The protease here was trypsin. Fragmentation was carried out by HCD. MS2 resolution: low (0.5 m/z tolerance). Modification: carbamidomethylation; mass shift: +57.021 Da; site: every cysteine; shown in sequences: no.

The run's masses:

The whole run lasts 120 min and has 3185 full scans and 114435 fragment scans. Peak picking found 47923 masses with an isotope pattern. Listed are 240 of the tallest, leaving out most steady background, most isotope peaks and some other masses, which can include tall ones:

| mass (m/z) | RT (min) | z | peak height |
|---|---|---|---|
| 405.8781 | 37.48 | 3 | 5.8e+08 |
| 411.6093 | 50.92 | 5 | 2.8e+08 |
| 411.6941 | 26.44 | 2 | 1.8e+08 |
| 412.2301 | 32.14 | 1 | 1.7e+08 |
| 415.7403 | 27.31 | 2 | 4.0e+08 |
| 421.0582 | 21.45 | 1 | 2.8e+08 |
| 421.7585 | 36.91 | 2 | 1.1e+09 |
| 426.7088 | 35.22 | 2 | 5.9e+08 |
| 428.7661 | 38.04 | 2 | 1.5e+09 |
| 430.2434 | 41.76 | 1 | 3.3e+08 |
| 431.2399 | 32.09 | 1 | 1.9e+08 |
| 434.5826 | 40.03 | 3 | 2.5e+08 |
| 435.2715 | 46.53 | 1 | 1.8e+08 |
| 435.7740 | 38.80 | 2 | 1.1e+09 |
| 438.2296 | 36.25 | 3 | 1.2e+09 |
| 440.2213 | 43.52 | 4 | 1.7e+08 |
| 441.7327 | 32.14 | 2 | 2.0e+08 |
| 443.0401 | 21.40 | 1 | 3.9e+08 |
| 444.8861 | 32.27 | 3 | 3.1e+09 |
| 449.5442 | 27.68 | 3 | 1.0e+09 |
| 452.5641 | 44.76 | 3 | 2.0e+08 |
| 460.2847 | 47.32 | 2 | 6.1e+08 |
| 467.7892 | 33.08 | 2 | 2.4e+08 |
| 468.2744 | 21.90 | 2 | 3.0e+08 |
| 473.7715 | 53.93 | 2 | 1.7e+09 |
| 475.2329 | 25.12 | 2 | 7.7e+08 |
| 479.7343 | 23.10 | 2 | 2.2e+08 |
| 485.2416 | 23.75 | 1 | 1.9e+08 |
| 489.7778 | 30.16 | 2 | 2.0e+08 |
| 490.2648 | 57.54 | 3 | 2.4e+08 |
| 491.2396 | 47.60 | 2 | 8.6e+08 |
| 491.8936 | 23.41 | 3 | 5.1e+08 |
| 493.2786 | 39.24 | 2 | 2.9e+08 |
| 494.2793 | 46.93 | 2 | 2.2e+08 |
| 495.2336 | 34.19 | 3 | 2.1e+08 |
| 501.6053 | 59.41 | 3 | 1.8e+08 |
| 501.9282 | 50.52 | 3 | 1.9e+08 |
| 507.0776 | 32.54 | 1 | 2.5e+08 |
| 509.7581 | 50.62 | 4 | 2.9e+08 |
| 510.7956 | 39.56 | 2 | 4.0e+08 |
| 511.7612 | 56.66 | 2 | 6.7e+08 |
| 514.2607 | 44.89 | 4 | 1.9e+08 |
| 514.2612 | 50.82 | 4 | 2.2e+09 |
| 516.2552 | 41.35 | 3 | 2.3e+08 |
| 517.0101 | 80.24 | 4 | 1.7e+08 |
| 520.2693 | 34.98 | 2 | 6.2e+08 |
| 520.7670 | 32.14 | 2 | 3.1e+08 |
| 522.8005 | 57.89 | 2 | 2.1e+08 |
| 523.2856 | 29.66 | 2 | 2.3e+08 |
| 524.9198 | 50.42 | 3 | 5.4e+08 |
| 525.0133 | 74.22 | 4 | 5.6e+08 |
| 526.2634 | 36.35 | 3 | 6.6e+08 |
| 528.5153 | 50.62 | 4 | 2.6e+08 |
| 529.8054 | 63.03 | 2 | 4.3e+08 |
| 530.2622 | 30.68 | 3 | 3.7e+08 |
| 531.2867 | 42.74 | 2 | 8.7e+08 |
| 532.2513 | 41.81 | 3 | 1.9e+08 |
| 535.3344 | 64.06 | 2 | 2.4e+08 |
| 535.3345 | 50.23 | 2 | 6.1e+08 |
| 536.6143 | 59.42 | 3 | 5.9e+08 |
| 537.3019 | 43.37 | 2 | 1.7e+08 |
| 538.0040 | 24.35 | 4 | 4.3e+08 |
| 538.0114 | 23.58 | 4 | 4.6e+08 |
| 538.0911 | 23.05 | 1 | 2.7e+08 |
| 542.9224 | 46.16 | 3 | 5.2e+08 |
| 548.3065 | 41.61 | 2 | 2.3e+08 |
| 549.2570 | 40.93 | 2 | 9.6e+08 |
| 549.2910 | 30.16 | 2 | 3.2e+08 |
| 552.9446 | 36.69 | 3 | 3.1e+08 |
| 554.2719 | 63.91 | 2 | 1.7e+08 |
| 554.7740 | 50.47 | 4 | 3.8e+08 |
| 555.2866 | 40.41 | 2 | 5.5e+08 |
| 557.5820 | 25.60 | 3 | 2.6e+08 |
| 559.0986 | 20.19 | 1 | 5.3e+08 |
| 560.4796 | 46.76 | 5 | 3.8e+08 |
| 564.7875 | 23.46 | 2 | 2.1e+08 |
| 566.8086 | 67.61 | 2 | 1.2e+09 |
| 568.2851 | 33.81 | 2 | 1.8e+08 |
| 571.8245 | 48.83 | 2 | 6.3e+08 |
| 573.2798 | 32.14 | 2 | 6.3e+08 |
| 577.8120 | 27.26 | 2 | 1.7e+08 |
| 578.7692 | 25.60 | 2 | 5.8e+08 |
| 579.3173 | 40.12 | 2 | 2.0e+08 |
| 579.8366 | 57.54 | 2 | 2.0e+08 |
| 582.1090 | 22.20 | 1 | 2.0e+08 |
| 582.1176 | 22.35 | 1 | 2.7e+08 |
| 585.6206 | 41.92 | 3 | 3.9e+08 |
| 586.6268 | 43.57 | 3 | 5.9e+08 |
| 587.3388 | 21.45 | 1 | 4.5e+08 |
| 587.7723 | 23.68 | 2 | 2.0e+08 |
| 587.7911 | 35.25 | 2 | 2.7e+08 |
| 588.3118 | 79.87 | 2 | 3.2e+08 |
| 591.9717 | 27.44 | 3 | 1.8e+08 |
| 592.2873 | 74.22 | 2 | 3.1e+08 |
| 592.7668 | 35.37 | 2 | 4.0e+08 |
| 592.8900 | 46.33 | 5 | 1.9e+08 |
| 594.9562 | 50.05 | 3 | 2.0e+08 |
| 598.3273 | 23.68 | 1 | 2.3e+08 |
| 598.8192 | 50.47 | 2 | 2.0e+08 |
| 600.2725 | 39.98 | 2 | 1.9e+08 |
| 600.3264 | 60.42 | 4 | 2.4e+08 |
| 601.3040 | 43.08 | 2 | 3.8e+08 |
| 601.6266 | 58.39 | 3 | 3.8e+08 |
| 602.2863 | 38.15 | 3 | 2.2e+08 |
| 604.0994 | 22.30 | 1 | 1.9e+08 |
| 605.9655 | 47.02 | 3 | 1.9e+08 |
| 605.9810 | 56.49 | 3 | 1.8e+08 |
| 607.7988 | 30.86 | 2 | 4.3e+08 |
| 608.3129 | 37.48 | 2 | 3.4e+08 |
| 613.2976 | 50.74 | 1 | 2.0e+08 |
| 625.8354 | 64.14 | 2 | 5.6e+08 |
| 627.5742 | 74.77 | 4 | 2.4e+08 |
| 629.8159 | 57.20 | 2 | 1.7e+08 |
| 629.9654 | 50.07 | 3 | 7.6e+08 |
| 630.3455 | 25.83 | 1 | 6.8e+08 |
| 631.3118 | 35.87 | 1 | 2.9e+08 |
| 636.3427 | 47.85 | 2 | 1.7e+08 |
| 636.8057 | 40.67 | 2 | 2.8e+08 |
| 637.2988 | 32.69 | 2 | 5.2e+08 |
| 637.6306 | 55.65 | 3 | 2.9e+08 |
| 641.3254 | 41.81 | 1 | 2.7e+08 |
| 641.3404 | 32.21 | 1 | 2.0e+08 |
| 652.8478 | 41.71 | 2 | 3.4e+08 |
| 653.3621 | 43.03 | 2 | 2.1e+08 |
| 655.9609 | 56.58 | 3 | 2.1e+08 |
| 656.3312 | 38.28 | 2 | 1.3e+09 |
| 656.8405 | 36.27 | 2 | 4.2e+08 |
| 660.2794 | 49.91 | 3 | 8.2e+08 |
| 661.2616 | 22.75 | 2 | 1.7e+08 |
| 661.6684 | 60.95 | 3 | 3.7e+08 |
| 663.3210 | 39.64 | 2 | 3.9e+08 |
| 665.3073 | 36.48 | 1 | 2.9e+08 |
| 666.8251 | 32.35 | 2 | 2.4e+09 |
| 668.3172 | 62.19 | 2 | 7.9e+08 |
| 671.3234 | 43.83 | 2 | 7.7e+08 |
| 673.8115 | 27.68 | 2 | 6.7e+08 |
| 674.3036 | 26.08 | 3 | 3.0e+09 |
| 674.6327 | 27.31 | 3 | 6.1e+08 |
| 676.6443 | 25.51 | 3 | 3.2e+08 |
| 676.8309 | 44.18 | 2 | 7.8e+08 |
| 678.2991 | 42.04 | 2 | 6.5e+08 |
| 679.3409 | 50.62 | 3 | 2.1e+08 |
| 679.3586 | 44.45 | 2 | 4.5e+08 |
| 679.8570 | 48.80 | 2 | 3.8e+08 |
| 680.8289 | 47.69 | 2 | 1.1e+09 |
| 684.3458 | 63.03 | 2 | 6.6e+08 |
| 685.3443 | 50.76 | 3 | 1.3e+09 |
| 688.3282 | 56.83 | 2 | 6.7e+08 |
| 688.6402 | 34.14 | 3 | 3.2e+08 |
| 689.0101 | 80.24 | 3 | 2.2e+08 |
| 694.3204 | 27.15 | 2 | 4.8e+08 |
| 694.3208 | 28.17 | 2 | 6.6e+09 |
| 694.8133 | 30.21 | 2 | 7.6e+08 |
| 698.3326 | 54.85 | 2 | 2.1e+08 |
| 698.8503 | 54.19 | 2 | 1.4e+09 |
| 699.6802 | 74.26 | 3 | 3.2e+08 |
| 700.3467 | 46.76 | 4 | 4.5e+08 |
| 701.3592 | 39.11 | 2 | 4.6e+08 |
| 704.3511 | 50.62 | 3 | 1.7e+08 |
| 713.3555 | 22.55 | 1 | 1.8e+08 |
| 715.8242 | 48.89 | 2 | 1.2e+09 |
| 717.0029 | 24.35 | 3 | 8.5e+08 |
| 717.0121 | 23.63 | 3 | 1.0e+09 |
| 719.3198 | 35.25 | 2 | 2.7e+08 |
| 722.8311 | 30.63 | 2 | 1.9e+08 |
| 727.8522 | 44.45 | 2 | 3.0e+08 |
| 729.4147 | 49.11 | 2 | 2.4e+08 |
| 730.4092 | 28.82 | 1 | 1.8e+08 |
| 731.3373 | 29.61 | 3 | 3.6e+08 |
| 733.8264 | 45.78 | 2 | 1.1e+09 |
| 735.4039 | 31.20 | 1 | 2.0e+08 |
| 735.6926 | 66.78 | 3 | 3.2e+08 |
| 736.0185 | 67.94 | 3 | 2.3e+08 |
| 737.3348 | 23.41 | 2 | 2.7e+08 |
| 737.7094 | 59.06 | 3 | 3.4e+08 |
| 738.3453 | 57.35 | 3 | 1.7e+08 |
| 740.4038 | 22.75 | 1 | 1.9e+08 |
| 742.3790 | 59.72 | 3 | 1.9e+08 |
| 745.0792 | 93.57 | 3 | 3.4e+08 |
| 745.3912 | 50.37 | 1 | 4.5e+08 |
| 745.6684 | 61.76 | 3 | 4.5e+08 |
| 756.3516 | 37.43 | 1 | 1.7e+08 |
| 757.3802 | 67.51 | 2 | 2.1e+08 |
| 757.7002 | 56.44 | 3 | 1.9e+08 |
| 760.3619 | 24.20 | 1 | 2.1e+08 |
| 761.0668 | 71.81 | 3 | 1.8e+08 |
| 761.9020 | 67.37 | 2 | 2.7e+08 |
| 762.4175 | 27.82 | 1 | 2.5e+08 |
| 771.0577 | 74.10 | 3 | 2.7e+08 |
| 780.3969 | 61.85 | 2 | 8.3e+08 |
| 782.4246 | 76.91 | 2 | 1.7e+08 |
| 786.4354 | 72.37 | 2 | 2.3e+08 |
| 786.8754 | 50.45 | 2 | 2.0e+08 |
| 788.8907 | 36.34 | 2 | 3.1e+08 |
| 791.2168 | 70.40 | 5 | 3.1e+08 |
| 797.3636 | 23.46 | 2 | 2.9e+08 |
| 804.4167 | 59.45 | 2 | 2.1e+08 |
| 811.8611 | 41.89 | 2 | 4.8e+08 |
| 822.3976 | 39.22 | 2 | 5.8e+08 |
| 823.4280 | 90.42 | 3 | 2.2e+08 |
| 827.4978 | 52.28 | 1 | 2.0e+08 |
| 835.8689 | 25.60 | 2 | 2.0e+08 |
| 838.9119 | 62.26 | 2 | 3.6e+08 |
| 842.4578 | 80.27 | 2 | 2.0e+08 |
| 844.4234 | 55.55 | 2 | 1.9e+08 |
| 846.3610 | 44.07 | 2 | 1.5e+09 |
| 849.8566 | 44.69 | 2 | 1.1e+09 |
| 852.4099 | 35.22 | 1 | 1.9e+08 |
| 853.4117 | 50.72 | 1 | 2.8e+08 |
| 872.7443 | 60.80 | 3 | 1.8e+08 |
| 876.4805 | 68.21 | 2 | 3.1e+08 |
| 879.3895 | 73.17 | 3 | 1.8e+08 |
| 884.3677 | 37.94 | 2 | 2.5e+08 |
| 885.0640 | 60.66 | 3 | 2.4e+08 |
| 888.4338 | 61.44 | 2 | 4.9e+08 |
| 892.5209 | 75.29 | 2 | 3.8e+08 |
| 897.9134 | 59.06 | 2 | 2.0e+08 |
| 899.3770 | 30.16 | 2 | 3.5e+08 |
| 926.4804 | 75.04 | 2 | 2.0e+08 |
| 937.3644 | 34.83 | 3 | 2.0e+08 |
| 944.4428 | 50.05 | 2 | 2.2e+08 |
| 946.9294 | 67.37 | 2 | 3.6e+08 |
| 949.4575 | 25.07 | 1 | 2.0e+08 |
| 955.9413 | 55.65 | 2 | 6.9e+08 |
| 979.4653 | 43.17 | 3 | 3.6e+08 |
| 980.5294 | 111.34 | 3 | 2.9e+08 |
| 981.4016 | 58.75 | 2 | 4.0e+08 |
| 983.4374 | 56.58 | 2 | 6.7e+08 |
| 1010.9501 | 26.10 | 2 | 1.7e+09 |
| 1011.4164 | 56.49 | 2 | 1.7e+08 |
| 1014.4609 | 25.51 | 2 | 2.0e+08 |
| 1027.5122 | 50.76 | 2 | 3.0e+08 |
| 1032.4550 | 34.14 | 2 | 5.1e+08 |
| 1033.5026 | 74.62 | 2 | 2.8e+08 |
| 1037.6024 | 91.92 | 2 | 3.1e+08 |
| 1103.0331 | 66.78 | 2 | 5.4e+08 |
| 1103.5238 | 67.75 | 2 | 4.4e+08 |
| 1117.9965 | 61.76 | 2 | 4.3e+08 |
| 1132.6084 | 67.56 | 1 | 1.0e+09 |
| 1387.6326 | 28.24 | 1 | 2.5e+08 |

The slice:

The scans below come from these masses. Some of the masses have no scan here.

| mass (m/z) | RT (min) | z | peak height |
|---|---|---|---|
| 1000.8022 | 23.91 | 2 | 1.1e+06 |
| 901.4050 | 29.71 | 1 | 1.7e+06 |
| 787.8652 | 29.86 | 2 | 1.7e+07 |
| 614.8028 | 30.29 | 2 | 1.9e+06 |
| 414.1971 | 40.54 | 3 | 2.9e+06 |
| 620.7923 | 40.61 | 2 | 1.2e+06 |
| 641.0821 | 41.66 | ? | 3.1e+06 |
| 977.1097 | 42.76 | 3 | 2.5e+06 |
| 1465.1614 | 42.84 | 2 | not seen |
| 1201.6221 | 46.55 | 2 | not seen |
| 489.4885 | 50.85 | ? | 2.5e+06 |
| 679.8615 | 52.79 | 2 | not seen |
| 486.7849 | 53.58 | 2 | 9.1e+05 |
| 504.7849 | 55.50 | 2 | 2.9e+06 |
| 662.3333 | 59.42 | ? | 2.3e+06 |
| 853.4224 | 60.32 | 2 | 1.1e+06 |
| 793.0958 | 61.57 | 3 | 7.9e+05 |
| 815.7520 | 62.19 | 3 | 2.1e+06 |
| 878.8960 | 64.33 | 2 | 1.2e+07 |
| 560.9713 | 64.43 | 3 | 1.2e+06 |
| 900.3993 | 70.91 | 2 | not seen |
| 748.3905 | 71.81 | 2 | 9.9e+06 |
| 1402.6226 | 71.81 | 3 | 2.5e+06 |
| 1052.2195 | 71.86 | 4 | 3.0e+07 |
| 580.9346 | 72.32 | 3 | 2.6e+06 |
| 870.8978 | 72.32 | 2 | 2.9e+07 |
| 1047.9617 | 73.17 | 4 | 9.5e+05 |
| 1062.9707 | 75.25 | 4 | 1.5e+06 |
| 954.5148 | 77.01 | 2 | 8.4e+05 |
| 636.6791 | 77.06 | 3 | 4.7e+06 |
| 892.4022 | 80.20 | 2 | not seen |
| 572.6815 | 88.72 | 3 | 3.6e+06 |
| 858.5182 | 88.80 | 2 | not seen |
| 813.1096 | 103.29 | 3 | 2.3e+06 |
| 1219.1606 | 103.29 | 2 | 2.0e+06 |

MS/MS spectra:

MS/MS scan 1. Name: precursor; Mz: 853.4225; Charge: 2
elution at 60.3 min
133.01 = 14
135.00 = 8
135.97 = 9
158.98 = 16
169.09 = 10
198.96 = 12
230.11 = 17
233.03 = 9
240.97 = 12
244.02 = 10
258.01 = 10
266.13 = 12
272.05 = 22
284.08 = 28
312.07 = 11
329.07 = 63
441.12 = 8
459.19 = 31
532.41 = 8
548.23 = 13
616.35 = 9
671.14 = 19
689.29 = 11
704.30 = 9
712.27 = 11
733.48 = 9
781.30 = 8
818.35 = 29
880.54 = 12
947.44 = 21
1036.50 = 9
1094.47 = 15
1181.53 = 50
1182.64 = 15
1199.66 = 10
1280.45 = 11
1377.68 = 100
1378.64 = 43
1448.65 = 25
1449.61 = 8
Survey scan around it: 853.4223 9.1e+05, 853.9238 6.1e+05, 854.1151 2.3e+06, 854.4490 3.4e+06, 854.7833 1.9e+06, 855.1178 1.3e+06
Best hit: CPAPVSFENGVYIPR - 99%
Peak labels: y(12) = 1377.68, b(3) = 329.07, y(10) = 1181.53, y(12) isotope = 1378.64, y(7) = 818.35, y(13) = 1448.65, y(2) = 272.05, y(8) = 947.44, a(2) = 230.11, y(10) isotope = 1182.64, y(9) = 1094.47, a(1) = 133.01, y(4) = 548.23, b(2)-NH3 = 240.97, y(11) = 1280.45, y(12)^2+ = 689.29, b(2) = 258.01, y(6) = 704.30, imm(Y) = 135.97, y(13) isotope = 1449.61

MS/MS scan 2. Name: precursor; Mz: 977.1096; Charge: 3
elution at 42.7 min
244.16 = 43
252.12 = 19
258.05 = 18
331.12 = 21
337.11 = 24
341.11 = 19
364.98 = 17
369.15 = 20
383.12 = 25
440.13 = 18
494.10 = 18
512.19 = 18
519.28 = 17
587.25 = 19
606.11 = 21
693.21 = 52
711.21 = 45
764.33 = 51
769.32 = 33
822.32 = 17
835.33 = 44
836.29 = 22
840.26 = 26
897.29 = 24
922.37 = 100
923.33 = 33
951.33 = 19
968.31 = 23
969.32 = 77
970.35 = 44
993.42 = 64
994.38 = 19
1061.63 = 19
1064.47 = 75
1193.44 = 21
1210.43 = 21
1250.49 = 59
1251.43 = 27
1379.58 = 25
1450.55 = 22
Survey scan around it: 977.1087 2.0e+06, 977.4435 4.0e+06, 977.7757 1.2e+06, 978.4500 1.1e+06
Best hit: EGPVEGEAAEPGSPTAAEGEAASAASSTSSPK - 99%
Peak labels: y(10) = 922.37, b(10) = 969.32, y(12) = 1064.47, y(11) = 993.42, y(14) = 1250.49, y(7) = 693.21, y(8) = 764.33, y(9) = 835.33, b(10) isotope = 970.35, y(2) = 244.16, y(10) isotope = 923.33, b(8) = 769.32, y(14) isotope = 1251.43, b(9) = 840.26, b(4) = 383.12, y(15) = 1379.58, y(9) isotope = 836.29, y(16) = 1450.55, b(13) = 1210.43, y(6) = 606.11, y(13) = 1193.44, y(3) = 331.12, b(10)-H2O = 951.33, y(11) isotope = 994.38, b(5)-H2O = 494.10, b(5) = 512.19, b(9)-H2O = 822.32, y(5) = 519.28

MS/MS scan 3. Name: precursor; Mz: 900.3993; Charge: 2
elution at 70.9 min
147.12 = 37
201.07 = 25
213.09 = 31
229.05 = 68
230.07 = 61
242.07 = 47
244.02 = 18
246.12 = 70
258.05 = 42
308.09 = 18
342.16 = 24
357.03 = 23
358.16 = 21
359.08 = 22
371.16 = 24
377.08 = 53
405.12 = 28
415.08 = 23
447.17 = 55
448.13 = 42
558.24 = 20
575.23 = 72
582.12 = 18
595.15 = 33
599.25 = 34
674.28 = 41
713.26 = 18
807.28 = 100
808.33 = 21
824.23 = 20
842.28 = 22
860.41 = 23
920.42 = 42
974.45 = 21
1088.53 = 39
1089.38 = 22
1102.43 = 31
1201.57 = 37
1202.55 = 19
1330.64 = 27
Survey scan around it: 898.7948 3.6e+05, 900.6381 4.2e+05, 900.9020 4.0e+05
Best hit: (+43.01)-DAFAADM(+15.99)VLPDSFDAR - 35%; else anything else - 65%
Peak labels: y(7) = 807.28, y(2) = 246.12, y(2)-NH3 = 229.05, b(3) = 377.08, y(8) = 920.42, y(5) = 595.15, b(3)-H2O = 359.08, y(7) isotope = 808.33

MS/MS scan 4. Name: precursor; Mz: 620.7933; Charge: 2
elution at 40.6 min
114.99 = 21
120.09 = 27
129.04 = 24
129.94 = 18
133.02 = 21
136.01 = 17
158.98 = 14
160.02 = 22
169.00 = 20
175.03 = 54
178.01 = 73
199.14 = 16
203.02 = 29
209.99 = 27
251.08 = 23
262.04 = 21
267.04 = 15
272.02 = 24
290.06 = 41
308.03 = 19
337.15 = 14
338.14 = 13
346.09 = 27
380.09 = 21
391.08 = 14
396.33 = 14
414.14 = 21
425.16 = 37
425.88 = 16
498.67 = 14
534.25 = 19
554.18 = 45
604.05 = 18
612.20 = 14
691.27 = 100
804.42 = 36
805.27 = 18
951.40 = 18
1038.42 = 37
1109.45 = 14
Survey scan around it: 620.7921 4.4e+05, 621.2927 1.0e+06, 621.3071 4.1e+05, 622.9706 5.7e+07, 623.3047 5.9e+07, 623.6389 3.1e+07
Best hit: MASFLHEYSR - 99%
Peak labels: y(5) = 691.27, y(1) or a(2) = 175.03, y(4) = 554.18, b(3) = 290.06, y(3) = 425.16, y(8) = 1038.42, y(6) = 804.42, b(2) = 203.02, imm(F) = 120.09, y(5)^2+ = 346.09, b(3)-H2O = 272.02, a(3) or y(2) = 262.04, y(7) = 951.40, y(6) isotope = 805.27, imm(Y) = 136.01, y(5)-H2O^2+ = 337.15, y(9) = 1109.45

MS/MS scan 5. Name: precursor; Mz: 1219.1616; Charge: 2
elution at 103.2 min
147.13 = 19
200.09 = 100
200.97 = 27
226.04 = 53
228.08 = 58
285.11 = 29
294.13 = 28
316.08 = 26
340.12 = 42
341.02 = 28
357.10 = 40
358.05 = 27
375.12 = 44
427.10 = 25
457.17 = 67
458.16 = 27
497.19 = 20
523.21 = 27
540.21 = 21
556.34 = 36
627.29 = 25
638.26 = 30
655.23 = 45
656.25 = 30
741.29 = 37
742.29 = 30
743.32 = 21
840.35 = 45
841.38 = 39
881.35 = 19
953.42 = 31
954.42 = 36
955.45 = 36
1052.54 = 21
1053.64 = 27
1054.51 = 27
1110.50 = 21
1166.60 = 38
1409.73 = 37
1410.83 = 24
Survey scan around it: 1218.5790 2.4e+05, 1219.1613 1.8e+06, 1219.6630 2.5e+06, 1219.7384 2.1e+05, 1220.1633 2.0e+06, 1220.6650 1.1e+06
Best hit: NLFPQNSLDGSVLVLVNAVYFK - 99%
Peak labels: a(2) = 200.09, y(3) = 457.17, b(2) = 228.08, y(7) = 840.35, b(3) = 375.12, b(3)-H2O = 357.10, y(6) = 741.29, y(4) = 556.34, y(8) = 953.42, y(2) = 294.13, y(3) isotope = 458.16, y(5) = 627.29, y(9) = 1052.54, y(1) = 147.13

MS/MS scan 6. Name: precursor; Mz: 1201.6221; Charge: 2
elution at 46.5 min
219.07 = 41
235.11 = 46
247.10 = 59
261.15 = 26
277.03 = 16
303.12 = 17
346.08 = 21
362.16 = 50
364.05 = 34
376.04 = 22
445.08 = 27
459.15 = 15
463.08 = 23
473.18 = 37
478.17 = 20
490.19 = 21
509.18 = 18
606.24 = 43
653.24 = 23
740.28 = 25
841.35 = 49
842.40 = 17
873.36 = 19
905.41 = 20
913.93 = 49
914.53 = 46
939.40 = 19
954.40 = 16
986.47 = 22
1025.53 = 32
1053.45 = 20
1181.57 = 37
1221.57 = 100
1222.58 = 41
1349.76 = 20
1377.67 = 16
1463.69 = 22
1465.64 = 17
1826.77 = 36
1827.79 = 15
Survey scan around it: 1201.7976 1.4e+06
Best hit: VFESLPHENKPVALTSYQTNK - 99%
Peak labels: y(11) = 1221.57, b(2) = 247.10, y(3) = 362.16, y(16)^2+ = 913.93, y(7) = 841.35, y(11) isotope = 1222.58, a(2) = 219.07, b(10) = 1181.57, y(4)-NH3 = 473.18, y(16) = 1826.77, y(9) = 1025.53, b(4)-H2O = 445.08, y(2) = 261.15, y(6) = 740.28, y(5) = 653.24, b(4) = 463.08, y(13) = 1463.69, b(3) = 376.04, y(4) = 490.19, b(9) = 1053.45, y(12) = 1349.76, y(16)-H2O^2+ or y(16)-NH3^2+ = 905.41, b(8) = 939.40, y(7) isotope = 842.40, b(12) = 1377.67, y(8) = 954.40, y(16) isotope = 1827.79

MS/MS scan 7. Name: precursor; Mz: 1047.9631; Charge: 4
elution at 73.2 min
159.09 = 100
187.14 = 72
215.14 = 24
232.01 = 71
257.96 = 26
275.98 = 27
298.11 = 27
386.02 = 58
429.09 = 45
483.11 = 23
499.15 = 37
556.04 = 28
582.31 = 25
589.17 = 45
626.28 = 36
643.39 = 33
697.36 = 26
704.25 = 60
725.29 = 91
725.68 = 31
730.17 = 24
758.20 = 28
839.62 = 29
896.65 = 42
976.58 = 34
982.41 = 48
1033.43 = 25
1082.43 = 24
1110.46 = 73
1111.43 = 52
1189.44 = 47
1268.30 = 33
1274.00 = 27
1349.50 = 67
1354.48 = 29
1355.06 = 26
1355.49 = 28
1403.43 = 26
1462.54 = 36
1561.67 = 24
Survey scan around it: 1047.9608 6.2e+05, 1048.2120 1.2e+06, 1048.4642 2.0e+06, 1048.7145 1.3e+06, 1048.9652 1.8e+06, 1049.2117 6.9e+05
Best hit: DVWKPVPCQICVCDN(-17.03)GNVLCDDVICDELKDCPNAK - 35%; else DVWKPVPCQICVCDNGN(-17.03)VLCDDVICDELKDCPNAK - 35%; else anything else - 30%
Peak labels for the first candidate: imm(W) = 159.09, b(6) = 725.29, b(9) = 1110.46, a(2) = 187.14, y(11) = 1349.50, y(6) = 704.25, b(9) isotope = 1111.43, b(8) = 982.41, y(10) = 1189.44, y(4) = 429.09, y(5) = 589.17, y(12) = 1462.54, b(5) = 626.28, y(16)^2+ = 976.58, y(23)^2+ = 1354.48, b(9)^2+ = 556.04, y(22)^2+ = 1274.00, a(6) = 697.36, y(24)^2+ = 1403.43, b(23)-H2O^2+ = 1355.06, y(17)^2+ = 1033.43, y(13) = 1561.67, y(18)^2+ or a(9) = 1082.43, y(4)^2+ or b(2) = 215.14

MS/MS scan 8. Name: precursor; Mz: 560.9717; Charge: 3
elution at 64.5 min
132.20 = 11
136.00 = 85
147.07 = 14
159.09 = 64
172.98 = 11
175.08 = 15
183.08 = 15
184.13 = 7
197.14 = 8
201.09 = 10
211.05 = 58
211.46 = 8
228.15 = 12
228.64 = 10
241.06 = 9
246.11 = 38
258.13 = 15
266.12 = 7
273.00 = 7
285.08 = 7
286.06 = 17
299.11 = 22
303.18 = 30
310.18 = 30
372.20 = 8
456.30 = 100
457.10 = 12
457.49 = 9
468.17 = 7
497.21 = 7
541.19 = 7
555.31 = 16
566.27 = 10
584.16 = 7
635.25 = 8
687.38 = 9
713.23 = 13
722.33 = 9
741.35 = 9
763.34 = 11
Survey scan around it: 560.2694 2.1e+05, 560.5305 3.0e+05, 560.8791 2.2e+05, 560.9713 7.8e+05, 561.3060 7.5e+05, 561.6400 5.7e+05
Best hit: YYKEELNWVPLVK - 99%
Peak labels: y(4) = 456.30, imm(Y) = 136.00, imm(W) = 159.09, y(2) = 246.11, a(2) = 299.11, y(5) = 555.31, y(1) = 147.07, b(5) = 713.23, y(4) isotope = 457.10, y(2)-H2O or b(3)^2+ = 228.15, b(4)-H2O = 566.27, y(6) = 741.35, b(4) = 584.16

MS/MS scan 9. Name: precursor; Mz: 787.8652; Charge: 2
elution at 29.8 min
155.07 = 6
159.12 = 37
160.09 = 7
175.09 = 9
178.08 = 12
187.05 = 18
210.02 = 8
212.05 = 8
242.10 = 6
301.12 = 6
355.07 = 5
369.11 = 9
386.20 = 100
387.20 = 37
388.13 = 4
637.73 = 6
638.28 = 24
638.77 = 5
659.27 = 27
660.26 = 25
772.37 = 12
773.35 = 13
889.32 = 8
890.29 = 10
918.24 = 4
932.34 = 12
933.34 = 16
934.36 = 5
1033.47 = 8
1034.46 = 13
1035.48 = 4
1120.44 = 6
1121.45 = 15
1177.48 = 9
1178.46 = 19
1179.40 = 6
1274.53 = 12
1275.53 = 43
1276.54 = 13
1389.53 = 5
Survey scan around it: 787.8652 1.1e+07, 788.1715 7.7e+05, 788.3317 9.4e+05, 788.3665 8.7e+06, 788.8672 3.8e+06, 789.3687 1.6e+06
Best hit: SVNPGSTCIGTDPNR - 99%
Peak labels: y(3) = 386.20, a(2) = 159.12, y(3) isotope = 387.20, y(6) = 659.27, y(12)^2+ = 638.28, b(2) = 187.05, y(8) = 932.34, y(12) = 1274.53, y(7) = 772.37, y(11) = 1177.48, y(3)-NH3 = 369.11, y(1) = 175.09, y(9) = 1033.47, y(10) = 1120.44, b(3) = 301.12

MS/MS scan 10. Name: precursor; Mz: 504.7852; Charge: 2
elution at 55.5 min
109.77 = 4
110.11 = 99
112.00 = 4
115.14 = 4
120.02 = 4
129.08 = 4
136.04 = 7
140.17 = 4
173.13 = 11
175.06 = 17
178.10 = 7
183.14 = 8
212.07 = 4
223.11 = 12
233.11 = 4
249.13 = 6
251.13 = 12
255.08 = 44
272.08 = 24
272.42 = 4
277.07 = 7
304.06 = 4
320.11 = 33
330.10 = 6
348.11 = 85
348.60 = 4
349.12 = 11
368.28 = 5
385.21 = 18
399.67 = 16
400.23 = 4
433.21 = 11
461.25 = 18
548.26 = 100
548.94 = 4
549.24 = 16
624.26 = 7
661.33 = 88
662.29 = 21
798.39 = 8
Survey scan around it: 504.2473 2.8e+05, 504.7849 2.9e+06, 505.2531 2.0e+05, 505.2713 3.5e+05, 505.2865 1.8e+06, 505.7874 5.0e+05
Best hit: (-17.03)-QVHLYLPR - 99%
Peak labels: y(4) = 548.26, imm(H) = 110.11, y(5) = 661.33, b(3) = 348.11, y(2)-NH3 = 255.08, a(3) = 320.11, y(2) = 272.08, y(5) isotope = 662.29, b(4) = 461.25, y(3) = 385.21, y(1) = 175.06, y(6)^2+ = 399.67, a(4) = 433.21, a(2) = 183.14, y(6) = 798.39, b(5) = 624.26, imm(Y) = 136.04, b(3)-H2O = 330.10, b(1) = 112.00

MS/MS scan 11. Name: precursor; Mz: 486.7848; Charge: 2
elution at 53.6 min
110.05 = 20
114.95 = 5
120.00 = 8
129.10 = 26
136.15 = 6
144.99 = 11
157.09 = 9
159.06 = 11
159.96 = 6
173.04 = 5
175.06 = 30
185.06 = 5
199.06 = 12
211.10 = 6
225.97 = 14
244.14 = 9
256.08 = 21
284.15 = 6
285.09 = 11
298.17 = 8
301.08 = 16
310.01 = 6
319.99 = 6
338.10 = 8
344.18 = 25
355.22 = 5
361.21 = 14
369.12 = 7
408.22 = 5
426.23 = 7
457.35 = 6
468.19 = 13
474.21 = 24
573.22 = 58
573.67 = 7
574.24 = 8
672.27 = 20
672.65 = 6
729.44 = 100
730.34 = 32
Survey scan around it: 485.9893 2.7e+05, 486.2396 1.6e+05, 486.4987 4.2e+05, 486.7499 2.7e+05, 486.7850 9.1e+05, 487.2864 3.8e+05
Best hit: SGVGVVIWR - 99%
Peak labels: y(6) = 729.44, y(4) = 573.22, y(6) isotope = 730.34, y(1) = 175.06, y(2)-NH3 = 344.18, y(3) = 474.21, y(5) = 672.27, b(4) = 301.08, y(2) = 361.21, b(3)-H2O = 225.97, b(2) = 144.99, imm(W) = 159.06, b(3) = 244.14, y(1)-H2O = 157.09

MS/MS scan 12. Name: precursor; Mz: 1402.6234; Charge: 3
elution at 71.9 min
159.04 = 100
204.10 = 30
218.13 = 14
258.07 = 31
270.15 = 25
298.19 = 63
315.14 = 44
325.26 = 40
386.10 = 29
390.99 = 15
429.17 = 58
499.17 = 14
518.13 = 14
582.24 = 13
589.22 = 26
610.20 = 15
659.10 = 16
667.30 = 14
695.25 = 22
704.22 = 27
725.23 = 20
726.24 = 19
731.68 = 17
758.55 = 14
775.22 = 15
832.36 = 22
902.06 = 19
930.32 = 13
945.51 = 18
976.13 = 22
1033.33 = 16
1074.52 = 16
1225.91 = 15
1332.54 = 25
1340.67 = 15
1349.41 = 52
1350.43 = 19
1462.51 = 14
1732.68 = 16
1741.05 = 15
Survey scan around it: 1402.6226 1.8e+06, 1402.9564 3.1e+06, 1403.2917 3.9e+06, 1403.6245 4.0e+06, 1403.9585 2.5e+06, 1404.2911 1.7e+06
Best hit: DVWKPVPCQICVCDNGNVLCDDVICDELKDCPNAK - 90%
Peak labels: imm(W) = 159.04, y(4) = 429.17, y(11) = 1349.41, y(3)-NH3 = 315.14, y(6) = 704.22, y(5) = 589.22, y(11)-NH3 = 1332.54, y(7) = 832.36, b(6) = 725.23, y(11) isotope = 1350.43, y(8) = 945.51, y(12)^2+ = 731.68, y(29)-NH3^2+ or y(29)-H2O^2+ = 1732.68, y(9) = 1074.52, y(29)^2+ = 1741.05, y(2) = 218.13, y(12) = 1462.51

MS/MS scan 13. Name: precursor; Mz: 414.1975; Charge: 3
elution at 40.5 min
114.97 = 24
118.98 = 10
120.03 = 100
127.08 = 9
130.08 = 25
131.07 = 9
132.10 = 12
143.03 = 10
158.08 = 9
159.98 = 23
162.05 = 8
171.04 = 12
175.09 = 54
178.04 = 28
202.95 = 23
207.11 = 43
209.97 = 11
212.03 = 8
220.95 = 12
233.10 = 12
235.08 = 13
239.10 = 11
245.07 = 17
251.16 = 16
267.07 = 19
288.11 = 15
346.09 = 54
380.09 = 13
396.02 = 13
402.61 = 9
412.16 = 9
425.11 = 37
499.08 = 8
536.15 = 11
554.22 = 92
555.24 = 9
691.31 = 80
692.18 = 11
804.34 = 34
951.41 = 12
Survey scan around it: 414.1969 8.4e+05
The same neutral mass as scan 4, at another charge and at about the same time. Recurring here: that scan's b(2), y(3), y(4), y(5), y(5)^2+, y(6) and y(7).
Best hit: MASFLHEYSR - 99%
Peak labels: imm(F) = 120.03, y(4) = 554.22, y(5) = 691.31, y(1) = 175.09, y(5)^2+ = 346.09, y(3) = 425.11, y(6) = 804.34, b(2) = 202.95, y(2)-NH3 = 245.07, y(7) = 951.41, y(5) isotope = 692.18, y(4)-H2O = 536.15, y(1)-NH3 = 158.08, y(6)^2+ = 402.61

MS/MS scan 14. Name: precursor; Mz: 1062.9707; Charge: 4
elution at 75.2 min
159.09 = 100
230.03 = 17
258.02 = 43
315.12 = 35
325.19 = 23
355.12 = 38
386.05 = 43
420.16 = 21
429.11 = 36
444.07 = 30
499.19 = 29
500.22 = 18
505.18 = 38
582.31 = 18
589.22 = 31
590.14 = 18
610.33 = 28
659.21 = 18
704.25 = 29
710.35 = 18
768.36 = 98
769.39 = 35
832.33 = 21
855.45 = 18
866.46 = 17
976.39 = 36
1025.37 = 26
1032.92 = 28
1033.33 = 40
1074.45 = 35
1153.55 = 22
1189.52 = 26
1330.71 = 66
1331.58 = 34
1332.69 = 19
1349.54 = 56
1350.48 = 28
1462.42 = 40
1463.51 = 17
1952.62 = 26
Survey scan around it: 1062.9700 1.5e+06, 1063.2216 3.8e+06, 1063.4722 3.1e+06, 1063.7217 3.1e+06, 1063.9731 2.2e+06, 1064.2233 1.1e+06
Against scan 12, this peptide measures about 43.01 Da heavier. Recurring here: scan 12's y(4), y(5), y(6), y(7), y(9), y(11) and y(12). Shifted by that mass: that scan's b(6) to 768.36.
Best hit: (+43.01)-DVWKPVPCQICVCDNGNVLCDDVICDELKDCPNAK - 90%
Peak labels: imm(W) = 159.09, b(6) = 768.36, y(11) = 1349.54, b(2) = 258.02, y(12) = 1462.42, y(4) = 429.11, y(16)^2+ = 976.39, y(9) = 1074.45, y(3)-NH3 = 315.12, b(6) isotope = 769.39, y(5) = 589.22, b(3) = 444.07, y(6) = 704.25, y(17)^2+ or y(26)^3+ = 1032.92, y(11) isotope = 1350.48, y(10) = 1189.52, b(8) = 1025.37, b(9) = 1153.55, y(7) = 832.33, y(22)^3+ = 855.45, a(2) = 230.03, y(12) isotope = 1463.51

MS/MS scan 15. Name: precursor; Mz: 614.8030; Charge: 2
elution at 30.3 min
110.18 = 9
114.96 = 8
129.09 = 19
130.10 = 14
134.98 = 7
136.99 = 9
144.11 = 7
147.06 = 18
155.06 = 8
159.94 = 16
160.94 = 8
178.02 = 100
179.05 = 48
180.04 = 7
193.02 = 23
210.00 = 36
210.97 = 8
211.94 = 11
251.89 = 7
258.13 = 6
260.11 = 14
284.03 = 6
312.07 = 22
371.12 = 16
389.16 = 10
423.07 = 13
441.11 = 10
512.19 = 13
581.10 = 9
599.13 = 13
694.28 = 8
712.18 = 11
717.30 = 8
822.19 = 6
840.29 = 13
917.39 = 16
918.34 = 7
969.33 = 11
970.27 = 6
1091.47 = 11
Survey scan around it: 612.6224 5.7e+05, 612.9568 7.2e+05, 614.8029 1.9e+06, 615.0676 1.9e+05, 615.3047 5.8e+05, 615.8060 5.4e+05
Best hit: (+43.01)-HMEASLQELK - 50%; else anything else - 50%
Peak labels: b(2) = 312.07, y(1)-H2O = 129.09, y(1) = 147.06, y(8) = 917.39, y(3)-H2O = 371.12, y(2) = 260.11, b(7) = 840.29, b(4) = 512.19, b(5) = 599.13, b(3)-H2O = 423.07, b(6) = 712.18, b(8) = 969.33, y(3) = 389.16, b(3) = 441.11, b(5)-H2O = 581.10, imm(H) = 110.18, y(6) = 717.30, b(6)-H2O = 694.28, y(8) isotope = 918.34, b(8) isotope = 970.27, a(2) = 284.03, b(7)-H2O = 822.19

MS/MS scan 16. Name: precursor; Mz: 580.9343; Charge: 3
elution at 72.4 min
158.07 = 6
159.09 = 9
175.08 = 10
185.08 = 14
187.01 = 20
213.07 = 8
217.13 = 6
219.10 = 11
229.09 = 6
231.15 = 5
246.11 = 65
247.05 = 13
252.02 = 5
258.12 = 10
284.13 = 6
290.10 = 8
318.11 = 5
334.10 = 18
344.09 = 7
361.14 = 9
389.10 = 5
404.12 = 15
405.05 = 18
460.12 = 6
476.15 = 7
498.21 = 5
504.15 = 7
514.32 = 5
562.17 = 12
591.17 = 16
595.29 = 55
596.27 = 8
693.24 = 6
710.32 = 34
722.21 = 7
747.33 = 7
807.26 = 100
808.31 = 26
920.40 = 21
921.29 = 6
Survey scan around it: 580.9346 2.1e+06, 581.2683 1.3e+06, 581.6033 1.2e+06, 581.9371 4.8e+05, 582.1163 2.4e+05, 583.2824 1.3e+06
Best hit: DAFAADMVLPDSFDAR - 99%
Peak labels: y(7) = 807.26, y(2) = 246.11, y(5) = 595.29, y(6) = 710.32, y(7) isotope = 808.31, y(8) = 920.40, b(2) = 187.01, b(3) = 334.10, b(4) = 405.05, b(6) = 591.17, y(7)^2+ = 404.12, y(1) = 175.08, a(2) = 159.09, y(3) = 361.14, y(5) isotope = 596.27, y(3)-NH3 = 344.09, b(7) = 722.21, b(5) = 476.15, y(8) isotope = 921.29, y(6)-NH3 = 693.24, y(2)-NH3 = 229.09, y(1)-NH3 = 158.07

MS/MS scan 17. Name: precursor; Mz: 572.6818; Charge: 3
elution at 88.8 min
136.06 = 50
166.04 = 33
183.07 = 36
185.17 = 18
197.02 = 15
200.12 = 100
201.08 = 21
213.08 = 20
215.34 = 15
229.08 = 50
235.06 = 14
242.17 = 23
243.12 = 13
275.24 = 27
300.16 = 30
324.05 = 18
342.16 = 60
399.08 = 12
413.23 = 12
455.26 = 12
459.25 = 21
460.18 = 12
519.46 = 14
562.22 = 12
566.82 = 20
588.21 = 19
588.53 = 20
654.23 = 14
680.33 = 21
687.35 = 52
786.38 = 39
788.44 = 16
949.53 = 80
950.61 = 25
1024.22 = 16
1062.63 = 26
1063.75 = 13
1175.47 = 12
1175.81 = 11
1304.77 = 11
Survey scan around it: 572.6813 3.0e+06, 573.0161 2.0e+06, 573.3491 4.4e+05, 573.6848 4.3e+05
Best hit: AQIVELLYVVEALKK - 99%
Peak labels: b(2) = 200.12, y(8) = 949.53, y(6) = 687.35, imm(Y) = 136.06, y(7) = 786.38, b(2)-NH3 = 183.07, y(2) = 275.24, y(9) = 1062.63, y(8) isotope = 950.61, y(4) = 459.25, precursor-H2O^3+ = 566.82, y(5) or y(10)^2+ = 588.21, b(6) = 654.23, y(9) isotope = 1063.75, y(10) = 1175.47, y(11) = 1304.77

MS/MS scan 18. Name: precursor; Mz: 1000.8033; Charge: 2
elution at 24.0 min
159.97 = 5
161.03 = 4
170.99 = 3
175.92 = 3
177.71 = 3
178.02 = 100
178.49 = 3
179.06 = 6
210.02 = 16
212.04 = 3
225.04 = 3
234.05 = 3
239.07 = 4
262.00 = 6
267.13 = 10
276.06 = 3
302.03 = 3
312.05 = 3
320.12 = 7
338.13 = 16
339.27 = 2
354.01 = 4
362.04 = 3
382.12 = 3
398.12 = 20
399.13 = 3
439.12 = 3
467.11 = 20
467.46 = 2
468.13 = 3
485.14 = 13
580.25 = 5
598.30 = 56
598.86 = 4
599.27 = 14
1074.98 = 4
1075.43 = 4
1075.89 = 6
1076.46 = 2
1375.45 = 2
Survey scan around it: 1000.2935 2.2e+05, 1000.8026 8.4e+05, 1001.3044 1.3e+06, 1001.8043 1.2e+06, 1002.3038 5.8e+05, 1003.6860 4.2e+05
Best hit: none found

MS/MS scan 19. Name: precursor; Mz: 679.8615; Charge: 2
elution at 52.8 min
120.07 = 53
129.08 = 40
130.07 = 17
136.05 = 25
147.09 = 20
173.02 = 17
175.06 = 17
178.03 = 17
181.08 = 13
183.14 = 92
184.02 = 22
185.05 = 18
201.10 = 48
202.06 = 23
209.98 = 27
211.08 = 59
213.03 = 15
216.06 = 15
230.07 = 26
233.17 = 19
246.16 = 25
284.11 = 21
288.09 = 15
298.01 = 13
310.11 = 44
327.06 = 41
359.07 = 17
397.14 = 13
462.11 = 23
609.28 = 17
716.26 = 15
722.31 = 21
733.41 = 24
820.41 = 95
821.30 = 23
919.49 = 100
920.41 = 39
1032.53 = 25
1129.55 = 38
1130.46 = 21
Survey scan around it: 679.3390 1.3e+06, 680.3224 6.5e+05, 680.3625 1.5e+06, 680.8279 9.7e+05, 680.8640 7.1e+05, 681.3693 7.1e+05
Best hit: NDPIVSSLATDVK - 99%
Peak labels: y(9) = 919.49, y(8) = 820.41, b(3)-NH3 = 310.11, b(3) = 327.06, y(1)-H2O = 129.08, y(9) isotope = 920.41, y(11) = 1129.55, b(2) = 230.07, y(2) = 246.16, y(10) = 1032.53, y(7) = 733.41, y(8) isotope = 821.30, y(4) = 462.11, y(11) isotope = 1130.46, y(1) = 147.09, b(6)-NH3 = 609.28, b(2)-NH3 = 213.03

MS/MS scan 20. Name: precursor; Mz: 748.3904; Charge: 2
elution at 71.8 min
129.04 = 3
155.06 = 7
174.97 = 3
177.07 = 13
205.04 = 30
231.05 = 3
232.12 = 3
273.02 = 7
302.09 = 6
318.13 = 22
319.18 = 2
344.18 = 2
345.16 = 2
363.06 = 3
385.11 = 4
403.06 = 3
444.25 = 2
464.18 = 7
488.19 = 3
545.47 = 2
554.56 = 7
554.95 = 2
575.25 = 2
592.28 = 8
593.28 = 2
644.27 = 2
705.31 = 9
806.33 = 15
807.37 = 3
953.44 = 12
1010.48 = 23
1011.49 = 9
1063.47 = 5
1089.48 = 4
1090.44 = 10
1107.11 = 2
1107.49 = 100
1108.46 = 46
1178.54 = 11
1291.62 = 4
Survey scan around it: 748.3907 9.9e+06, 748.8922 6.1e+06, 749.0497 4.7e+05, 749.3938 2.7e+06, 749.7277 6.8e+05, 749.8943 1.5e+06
Best hit: GFLAPGFTLQTMGR - 99%
Peak labels: y(10) = 1107.49, y(10) isotope = 1108.46, b(2) = 205.04, y(9) = 1010.48, b(3) = 318.13, y(7) = 806.33, a(2) = 177.07, y(8) = 953.44, y(11) = 1178.54, y(10)-NH3 = 1090.44, y(6) = 705.31, y(9) isotope = 1011.49, y(5) = 592.28, y(4) = 464.18, y(10)-H2O = 1089.48, y(12) = 1291.62, y(2) = 232.12, y(7) isotope = 807.37, y(3) = 363.06, y(1) = 174.97, y(5) isotope = 593.28, y(5)-NH3 = 575.25

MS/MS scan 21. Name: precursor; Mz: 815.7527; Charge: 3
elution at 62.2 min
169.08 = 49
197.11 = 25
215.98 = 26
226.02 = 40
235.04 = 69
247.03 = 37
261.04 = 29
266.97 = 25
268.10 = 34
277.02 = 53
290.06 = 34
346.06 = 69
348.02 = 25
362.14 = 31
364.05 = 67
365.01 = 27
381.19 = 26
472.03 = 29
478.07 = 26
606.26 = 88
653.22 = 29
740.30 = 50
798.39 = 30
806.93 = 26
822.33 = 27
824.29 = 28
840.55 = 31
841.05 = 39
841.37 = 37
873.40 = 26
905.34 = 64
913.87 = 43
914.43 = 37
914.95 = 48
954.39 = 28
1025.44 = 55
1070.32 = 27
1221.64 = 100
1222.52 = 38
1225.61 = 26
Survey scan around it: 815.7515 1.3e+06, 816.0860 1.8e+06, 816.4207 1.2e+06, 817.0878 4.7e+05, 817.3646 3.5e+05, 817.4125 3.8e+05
Relative to scan 6, this peptide measures about 43.01 Da heavier. The peaks in common include that scan's y(3), y(5), y(6), y(7), y(8), y(9), y(11) and y(16)^2+. Moved by the same mass: scan 6's b(2) to 290.06.
Best hit: (+43.01)-VFESLPHENKPVALTSYQTNK - 55%; else anything else - 45%
Peak labels: y(11) = 1221.64, y(9) = 1025.44, y(6) = 740.30, y(16)^2+ = 913.87, y(11) isotope = 1222.52, y(7) = 841.37, b(2) = 290.06, y(3) = 362.14, y(2) = 261.04, y(5) = 653.22, y(7)-NH3 = 824.29, y(8) = 954.39, a(4) or y(8)^2+ = 478.07

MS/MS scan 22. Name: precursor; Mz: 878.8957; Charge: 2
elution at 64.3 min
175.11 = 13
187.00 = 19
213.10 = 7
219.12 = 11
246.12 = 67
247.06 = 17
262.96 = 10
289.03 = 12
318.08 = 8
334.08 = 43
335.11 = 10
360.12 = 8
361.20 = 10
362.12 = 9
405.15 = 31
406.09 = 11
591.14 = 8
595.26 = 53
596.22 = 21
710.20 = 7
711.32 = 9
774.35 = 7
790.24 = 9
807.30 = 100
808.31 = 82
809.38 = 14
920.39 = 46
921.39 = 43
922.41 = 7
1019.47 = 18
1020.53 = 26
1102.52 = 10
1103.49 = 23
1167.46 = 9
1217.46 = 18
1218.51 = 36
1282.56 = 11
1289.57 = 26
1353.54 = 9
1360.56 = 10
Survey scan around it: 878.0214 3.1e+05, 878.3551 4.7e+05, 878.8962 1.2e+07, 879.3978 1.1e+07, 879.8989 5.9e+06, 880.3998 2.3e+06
Against scan 16, this peptide measures about 16.00 Da heavier. The peaks in common include scan 16's b(4), b(6), y(1), y(2), y(3), y(5), y(7) and y(8).
Best hit: DAFAADM(+15.99)VLPDSFDAR - 99%
Peak labels: y(7) = 807.30, y(2) = 246.12, y(5) = 595.26, y(8) = 920.39, b(3) = 334.08, b(4) = 405.15, y(5) isotope = 596.22, b(2) = 187.00, y(9) = 1019.47, y(1) = 175.11, b(4) isotope = 406.09, y(3) = 361.20, y(7)-NH3 = 790.24, b(6) = 591.14

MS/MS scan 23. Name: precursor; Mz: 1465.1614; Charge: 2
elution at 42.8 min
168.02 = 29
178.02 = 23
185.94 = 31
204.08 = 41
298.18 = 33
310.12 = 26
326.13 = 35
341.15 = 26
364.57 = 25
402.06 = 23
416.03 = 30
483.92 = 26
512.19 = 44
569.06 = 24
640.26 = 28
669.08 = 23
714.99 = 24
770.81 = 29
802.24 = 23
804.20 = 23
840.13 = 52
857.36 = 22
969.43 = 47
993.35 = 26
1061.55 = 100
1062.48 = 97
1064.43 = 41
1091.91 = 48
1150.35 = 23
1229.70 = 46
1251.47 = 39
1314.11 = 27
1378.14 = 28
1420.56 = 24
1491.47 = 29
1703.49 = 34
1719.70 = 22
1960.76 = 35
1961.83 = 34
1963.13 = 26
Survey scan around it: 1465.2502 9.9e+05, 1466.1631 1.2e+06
Same neutral mass as scan 2, at another charge and at about the same time. Recurring here: that scan's b(5), b(9), b(10), y(11) and y(12).
Best hit: EGPVEGEAAEPGSPTAAEGEAASAASSTSSPK - 60%; else anything else - 40%
Peak labels: b(9) = 840.13, b(10) = 969.43, b(5) = 512.19, y(12) = 1064.43, y(22) = 1960.76, y(22) isotope = 1961.83, y(11) = 993.35, b(6) = 569.06, y(19) = 1719.70

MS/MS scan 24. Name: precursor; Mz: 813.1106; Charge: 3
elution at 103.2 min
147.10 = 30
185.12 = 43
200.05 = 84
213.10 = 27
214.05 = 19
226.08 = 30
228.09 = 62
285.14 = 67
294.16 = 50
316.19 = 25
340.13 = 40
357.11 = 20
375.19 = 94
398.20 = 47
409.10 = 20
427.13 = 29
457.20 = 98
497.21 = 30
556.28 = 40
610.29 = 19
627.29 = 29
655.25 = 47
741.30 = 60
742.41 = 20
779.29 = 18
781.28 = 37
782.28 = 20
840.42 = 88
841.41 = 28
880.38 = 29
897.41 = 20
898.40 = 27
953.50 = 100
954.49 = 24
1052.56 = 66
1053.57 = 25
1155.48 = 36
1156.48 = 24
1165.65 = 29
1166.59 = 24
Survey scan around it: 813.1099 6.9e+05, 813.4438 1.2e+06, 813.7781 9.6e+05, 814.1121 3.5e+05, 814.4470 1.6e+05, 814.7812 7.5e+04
The same neutral mass as scan 5, at another charge and at about the same time. Recurring here: scan 5's y(2), y(3), y(4), y(5), y(6), y(7), y(8) and y(9).
Best hit: NLFPQNSLDGSVLVLVNAVYFK - 99%
Peak labels: y(8) = 953.50, y(3) = 457.20, b(3) = 375.19, y(7) = 840.42, a(2) = 200.05, y(9) = 1052.56, b(2) = 228.09, y(6) = 741.30, y(2) = 294.16, y(4) = 556.28, b(11)-H2O = 1155.48, y(1) = 147.10, y(10) = 1165.65, y(5) = 627.29, y(7) isotope = 841.41, y(9) isotope = 1053.57, b(11)-H2O isotope = 1156.48, y(8) isotope = 954.49, y(10) isotope = 1166.59, y(6) isotope = 742.41, b(3)-H2O = 357.11, y(5)-NH3 = 610.29

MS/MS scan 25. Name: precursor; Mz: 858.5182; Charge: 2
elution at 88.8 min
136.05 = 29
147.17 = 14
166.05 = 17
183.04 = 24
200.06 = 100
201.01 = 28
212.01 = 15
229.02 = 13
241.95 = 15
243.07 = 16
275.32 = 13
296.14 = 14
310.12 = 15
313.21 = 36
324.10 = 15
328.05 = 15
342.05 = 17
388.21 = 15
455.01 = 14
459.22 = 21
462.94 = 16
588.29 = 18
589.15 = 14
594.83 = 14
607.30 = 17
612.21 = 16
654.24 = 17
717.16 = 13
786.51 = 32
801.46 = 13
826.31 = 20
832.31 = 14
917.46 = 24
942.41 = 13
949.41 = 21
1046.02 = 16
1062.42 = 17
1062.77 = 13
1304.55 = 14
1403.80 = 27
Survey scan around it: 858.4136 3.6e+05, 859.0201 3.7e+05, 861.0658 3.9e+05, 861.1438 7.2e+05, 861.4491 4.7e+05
The same neutral mass as scan 17, in a different charge state and at about the same time. Shared peaks include scan 17's b(2), b(6), y(2), y(4), y(7) and y(8).
Best hit: AQIVELLYVVEALKK - 99%
Peak labels: b(2) = 200.06, b(3) = 313.21, y(7) = 786.51, imm(Y) = 136.05, y(12) = 1403.80, b(2)-NH3 = 183.04, y(4) = 459.22, y(8) = 949.41, y(5) = 588.29, b(6) = 654.24, y(3) = 388.21, b(3)-NH3 = 296.14, y(1) = 147.17, y(2) = 275.32

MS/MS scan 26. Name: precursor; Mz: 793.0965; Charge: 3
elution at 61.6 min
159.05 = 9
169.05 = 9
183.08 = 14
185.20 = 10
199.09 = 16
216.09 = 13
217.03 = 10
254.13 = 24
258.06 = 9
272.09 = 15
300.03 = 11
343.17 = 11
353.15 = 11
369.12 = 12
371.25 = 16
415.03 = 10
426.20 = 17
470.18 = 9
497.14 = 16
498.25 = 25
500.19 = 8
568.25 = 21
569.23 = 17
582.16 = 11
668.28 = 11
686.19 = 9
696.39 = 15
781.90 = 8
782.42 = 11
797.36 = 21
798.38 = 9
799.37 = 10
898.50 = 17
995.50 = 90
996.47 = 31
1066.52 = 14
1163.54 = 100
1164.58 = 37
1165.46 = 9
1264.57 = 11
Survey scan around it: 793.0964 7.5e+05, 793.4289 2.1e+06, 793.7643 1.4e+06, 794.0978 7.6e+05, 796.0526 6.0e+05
Best hit: LSAVISEVVSQTPAPTTQAAGPPR - 99%
Peak labels: y(12) = 1163.54, y(10) = 995.50, y(12) isotope = 1164.58, y(10) isotope = 996.47, y(10)^2+ = 498.25, b(3)-H2O or y(2)-H2O = 254.13, y(6) = 568.25, y(8) = 797.36, y(4) = 426.20, b(9) or y(9) = 898.50, b(4) = 371.25, y(5) = 497.14, y(2) or b(3) = 272.09, y(7) = 696.39, b(2)-H2O = 183.08, y(11) = 1066.52, y(3) = 369.12, a(4) = 343.17, b(4)-H2O = 353.15, y(13) = 1264.57, y(12)^2+ = 582.16, b(8) = 799.37, y(3)^2+ = 185.20, y(8) isotope = 798.38

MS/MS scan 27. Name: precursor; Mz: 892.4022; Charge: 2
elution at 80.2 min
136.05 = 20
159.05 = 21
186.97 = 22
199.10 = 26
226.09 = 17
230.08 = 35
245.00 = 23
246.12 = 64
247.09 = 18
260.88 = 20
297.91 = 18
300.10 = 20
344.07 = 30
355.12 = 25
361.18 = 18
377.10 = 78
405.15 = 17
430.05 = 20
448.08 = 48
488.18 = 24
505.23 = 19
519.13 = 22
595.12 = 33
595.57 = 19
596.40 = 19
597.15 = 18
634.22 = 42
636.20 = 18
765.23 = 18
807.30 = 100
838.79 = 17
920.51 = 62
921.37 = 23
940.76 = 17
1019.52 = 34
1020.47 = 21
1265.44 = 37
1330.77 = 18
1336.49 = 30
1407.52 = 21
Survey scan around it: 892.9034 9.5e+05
Compared with scan 16, the neutral mass is about 43.01 Da heavier. The peaks in common include scan 16's y(2), y(3), y(5), y(7) and y(8). Shifted by that mass: that scan's b(2) to 230.08, b(3) to 377.10, b(4) to 448.08, b(5) to 519.13, b(6) to 634.22.
Best hit: (+43.01)-DAFAADMVLPDSFDAR - 90%
Peak labels: y(7) = 807.30, b(3) = 377.10, y(2) = 246.12, y(8) = 920.51, b(4) = 448.08, b(6) = 634.22, y(11) = 1265.44, b(2) = 230.08, y(9) = 1019.52, y(5) = 595.12, y(12) = 1336.49, y(3)-NH3 = 344.07, y(8) isotope = 921.37, b(5) = 519.13, y(9) isotope = 1020.47, y(13) = 1407.52, b(1) = 159.05, b(4)-H2O = 430.05, b(7) = 765.23, y(3) = 361.18

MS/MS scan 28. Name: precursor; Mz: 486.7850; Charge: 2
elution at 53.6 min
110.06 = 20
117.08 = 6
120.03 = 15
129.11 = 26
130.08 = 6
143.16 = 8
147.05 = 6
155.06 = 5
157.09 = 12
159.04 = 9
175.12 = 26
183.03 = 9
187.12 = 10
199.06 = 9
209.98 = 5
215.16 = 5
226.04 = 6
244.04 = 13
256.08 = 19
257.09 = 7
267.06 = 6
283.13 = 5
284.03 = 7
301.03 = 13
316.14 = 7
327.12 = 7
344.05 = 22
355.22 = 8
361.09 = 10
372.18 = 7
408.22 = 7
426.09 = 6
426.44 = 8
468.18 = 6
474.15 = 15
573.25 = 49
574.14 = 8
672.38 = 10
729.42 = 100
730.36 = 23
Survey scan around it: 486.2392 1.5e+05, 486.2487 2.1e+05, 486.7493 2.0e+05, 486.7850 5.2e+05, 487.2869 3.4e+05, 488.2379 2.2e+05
Same precursor as scan 11 and at about the same time. Shared peaks include scan 11's b(3), b(4), y(1), y(2), y(3), y(4), y(5) and y(6).
Best hit: SGVGVVIWR - 99%
Peak labels: y(6) = 729.42, y(4) = 573.25, y(1) = 175.12, y(6) isotope = 730.36, y(2)-NH3 = 344.05, y(3) = 474.15, b(3) = 244.04, b(4) = 301.03, y(1)-H2O = 157.09, y(5) = 672.38, y(2) = 361.09, imm(W) = 159.04, y(4) isotope = 574.14, b(4)-NH3 = 284.03, a(5) = 372.18, b(3)-H2O = 226.04, a(2) = 117.08, b(4)-H2O = 283.13

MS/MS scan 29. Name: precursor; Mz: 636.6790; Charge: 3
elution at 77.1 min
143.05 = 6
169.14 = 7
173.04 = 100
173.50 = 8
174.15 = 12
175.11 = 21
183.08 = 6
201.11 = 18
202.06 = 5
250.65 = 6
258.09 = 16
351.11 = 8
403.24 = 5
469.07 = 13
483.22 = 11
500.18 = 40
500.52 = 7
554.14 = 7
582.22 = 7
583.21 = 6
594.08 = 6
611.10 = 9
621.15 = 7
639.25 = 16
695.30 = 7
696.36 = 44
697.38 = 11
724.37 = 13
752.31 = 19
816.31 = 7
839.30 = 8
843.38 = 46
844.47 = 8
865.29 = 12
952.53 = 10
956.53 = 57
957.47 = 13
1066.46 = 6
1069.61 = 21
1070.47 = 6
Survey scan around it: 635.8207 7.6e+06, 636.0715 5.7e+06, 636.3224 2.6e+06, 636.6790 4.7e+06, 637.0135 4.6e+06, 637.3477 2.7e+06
Best hit: SLGLTDDHIIFPVPIDR - 99%
Peak labels: a(2) = 173.04, y(8) = 956.53, y(7) = 843.38, y(6) = 696.36, y(4) = 500.18, y(9) = 1069.61, y(1) = 175.11, b(2) = 201.11, b(3) = 258.09, y(8) isotope = 957.47, y(4)-NH3 = 483.22, y(6) isotope = 697.38, b(9) = 952.53, b(8) = 839.30, y(7) isotope = 844.47, y(5)-NH3 = 582.22, y(9) isotope = 1070.47, b(2)-H2O = 183.08, y(4)^2+ = 250.65, y(3) = 403.24

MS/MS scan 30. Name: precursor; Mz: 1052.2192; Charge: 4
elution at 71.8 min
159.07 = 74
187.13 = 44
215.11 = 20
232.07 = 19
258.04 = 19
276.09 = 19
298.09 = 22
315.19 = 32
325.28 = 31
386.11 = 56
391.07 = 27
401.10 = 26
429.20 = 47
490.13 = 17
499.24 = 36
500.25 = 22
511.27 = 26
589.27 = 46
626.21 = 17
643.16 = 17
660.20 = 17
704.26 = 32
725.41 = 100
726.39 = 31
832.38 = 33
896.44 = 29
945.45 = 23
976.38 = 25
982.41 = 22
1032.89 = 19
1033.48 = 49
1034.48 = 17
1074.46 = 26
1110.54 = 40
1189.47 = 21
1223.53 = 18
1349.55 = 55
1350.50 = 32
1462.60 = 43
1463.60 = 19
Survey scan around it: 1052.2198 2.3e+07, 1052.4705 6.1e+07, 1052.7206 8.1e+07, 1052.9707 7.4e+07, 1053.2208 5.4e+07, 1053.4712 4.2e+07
The same neutral mass as scan 12, at another charge and at about the same time. Shared peaks include that scan's y(4), y(5), y(6), y(7), y(8), y(9), y(11) and y(12).
Best hit: DVWKPVPCQICVCDNGNVLCDDVICDELKDCPNAK - 99%
Peak labels: b(6) = 725.41, imm(W) = 159.07, y(11) = 1349.55, y(4) = 429.20, y(5) = 589.27, a(2) = 187.13, y(12) = 1462.60, b(9) = 1110.54, y(7) = 832.38, y(6) = 704.26, y(11) isotope = 1350.50, y(3)-NH3 = 315.19, b(6) isotope = 726.39, y(15)^2+ = 896.44, y(9) = 1074.46, b(3) = 401.10, b(4)-H2O = 511.27, y(16)^2+ = 976.38, y(8) = 945.45, b(8) = 982.41, y(10) = 1189.47, b(2) = 215.11, y(12) isotope = 1463.60, y(17)^2+ or y(26)^3+ = 1032.89, b(10) = 1223.53, b(5) = 626.21

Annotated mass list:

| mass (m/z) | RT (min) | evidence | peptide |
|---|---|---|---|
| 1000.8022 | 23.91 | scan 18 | unlabelled |
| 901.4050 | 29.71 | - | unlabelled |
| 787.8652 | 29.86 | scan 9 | SVNPGSTCIGTDPNR |
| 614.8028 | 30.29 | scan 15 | (+43.01)-HMEASLQELK (uncertain) |
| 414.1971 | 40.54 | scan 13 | MASFLHEYSR |
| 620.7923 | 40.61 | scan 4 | MASFLHEYSR |
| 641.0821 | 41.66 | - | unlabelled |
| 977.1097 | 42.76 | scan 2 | EGPVEGEAAEPGSPTAAEGEAASAASSTSSPK |
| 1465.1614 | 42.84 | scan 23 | EGPVEGEAAEPGSPTAAEGEAASAASSTSSPK (uncertain) |
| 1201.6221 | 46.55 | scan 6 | VFESLPHENKPVALTSYQTNK |
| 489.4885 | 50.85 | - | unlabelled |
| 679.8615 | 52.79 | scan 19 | NDPIVSSLATDVK |
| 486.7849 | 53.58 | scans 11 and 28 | SGVGVVIWR |
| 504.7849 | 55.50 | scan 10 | (-17.03)-QVHLYLPR |
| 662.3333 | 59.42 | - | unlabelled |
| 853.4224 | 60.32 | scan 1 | CPAPVSFENGVYIPR |
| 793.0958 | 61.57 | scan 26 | LSAVISEVVSQTPAPTTQAAGPPR |
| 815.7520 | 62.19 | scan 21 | (+43.01)-VFESLPHENKPVALTSYQTNK (uncertain) |
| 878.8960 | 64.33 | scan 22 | DAFAADM(+15.99)VLPDSFDAR |
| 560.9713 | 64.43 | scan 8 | YYKEELNWVPLVK |
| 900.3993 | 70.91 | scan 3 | (+43.01)-DAFAADM(+15.99)VLPDSFDAR (only a guess) |
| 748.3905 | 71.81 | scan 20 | GFLAPGFTLQTMGR |
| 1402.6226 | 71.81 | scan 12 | DVWKPVPCQICVCDNGNVLCDDVICDELKDCPNAK |
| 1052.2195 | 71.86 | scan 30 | DVWKPVPCQICVCDNGNVLCDDVICDELKDCPNAK |
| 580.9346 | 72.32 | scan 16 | DAFAADMVLPDSFDAR |
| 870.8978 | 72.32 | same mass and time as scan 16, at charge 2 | DAFAADMVLPDSFDAR |
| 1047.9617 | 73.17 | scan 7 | DVWKPVPCQICVCDN(-17.03)GNVLCDDVICDELKDCPNAK (only a guess) |
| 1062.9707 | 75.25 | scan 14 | (+43.01)-DVWKPVPCQICVCDNGNVLCDDVICDELKDCPNAK |
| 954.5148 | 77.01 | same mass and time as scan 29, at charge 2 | SLGLTDDHIIFPVPIDR |
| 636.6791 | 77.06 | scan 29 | SLGLTDDHIIFPVPIDR |
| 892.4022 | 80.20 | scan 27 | (+43.01)-DAFAADMVLPDSFDAR |
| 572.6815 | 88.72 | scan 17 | AQIVELLYVVEALKK |
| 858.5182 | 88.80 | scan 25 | AQIVELLYVVEALKK |
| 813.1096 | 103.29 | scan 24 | NLFPQNSLDGSVLVLVNAVYFK |
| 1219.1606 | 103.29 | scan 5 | NLFPQNSLDGSVLVLVNAVYFK |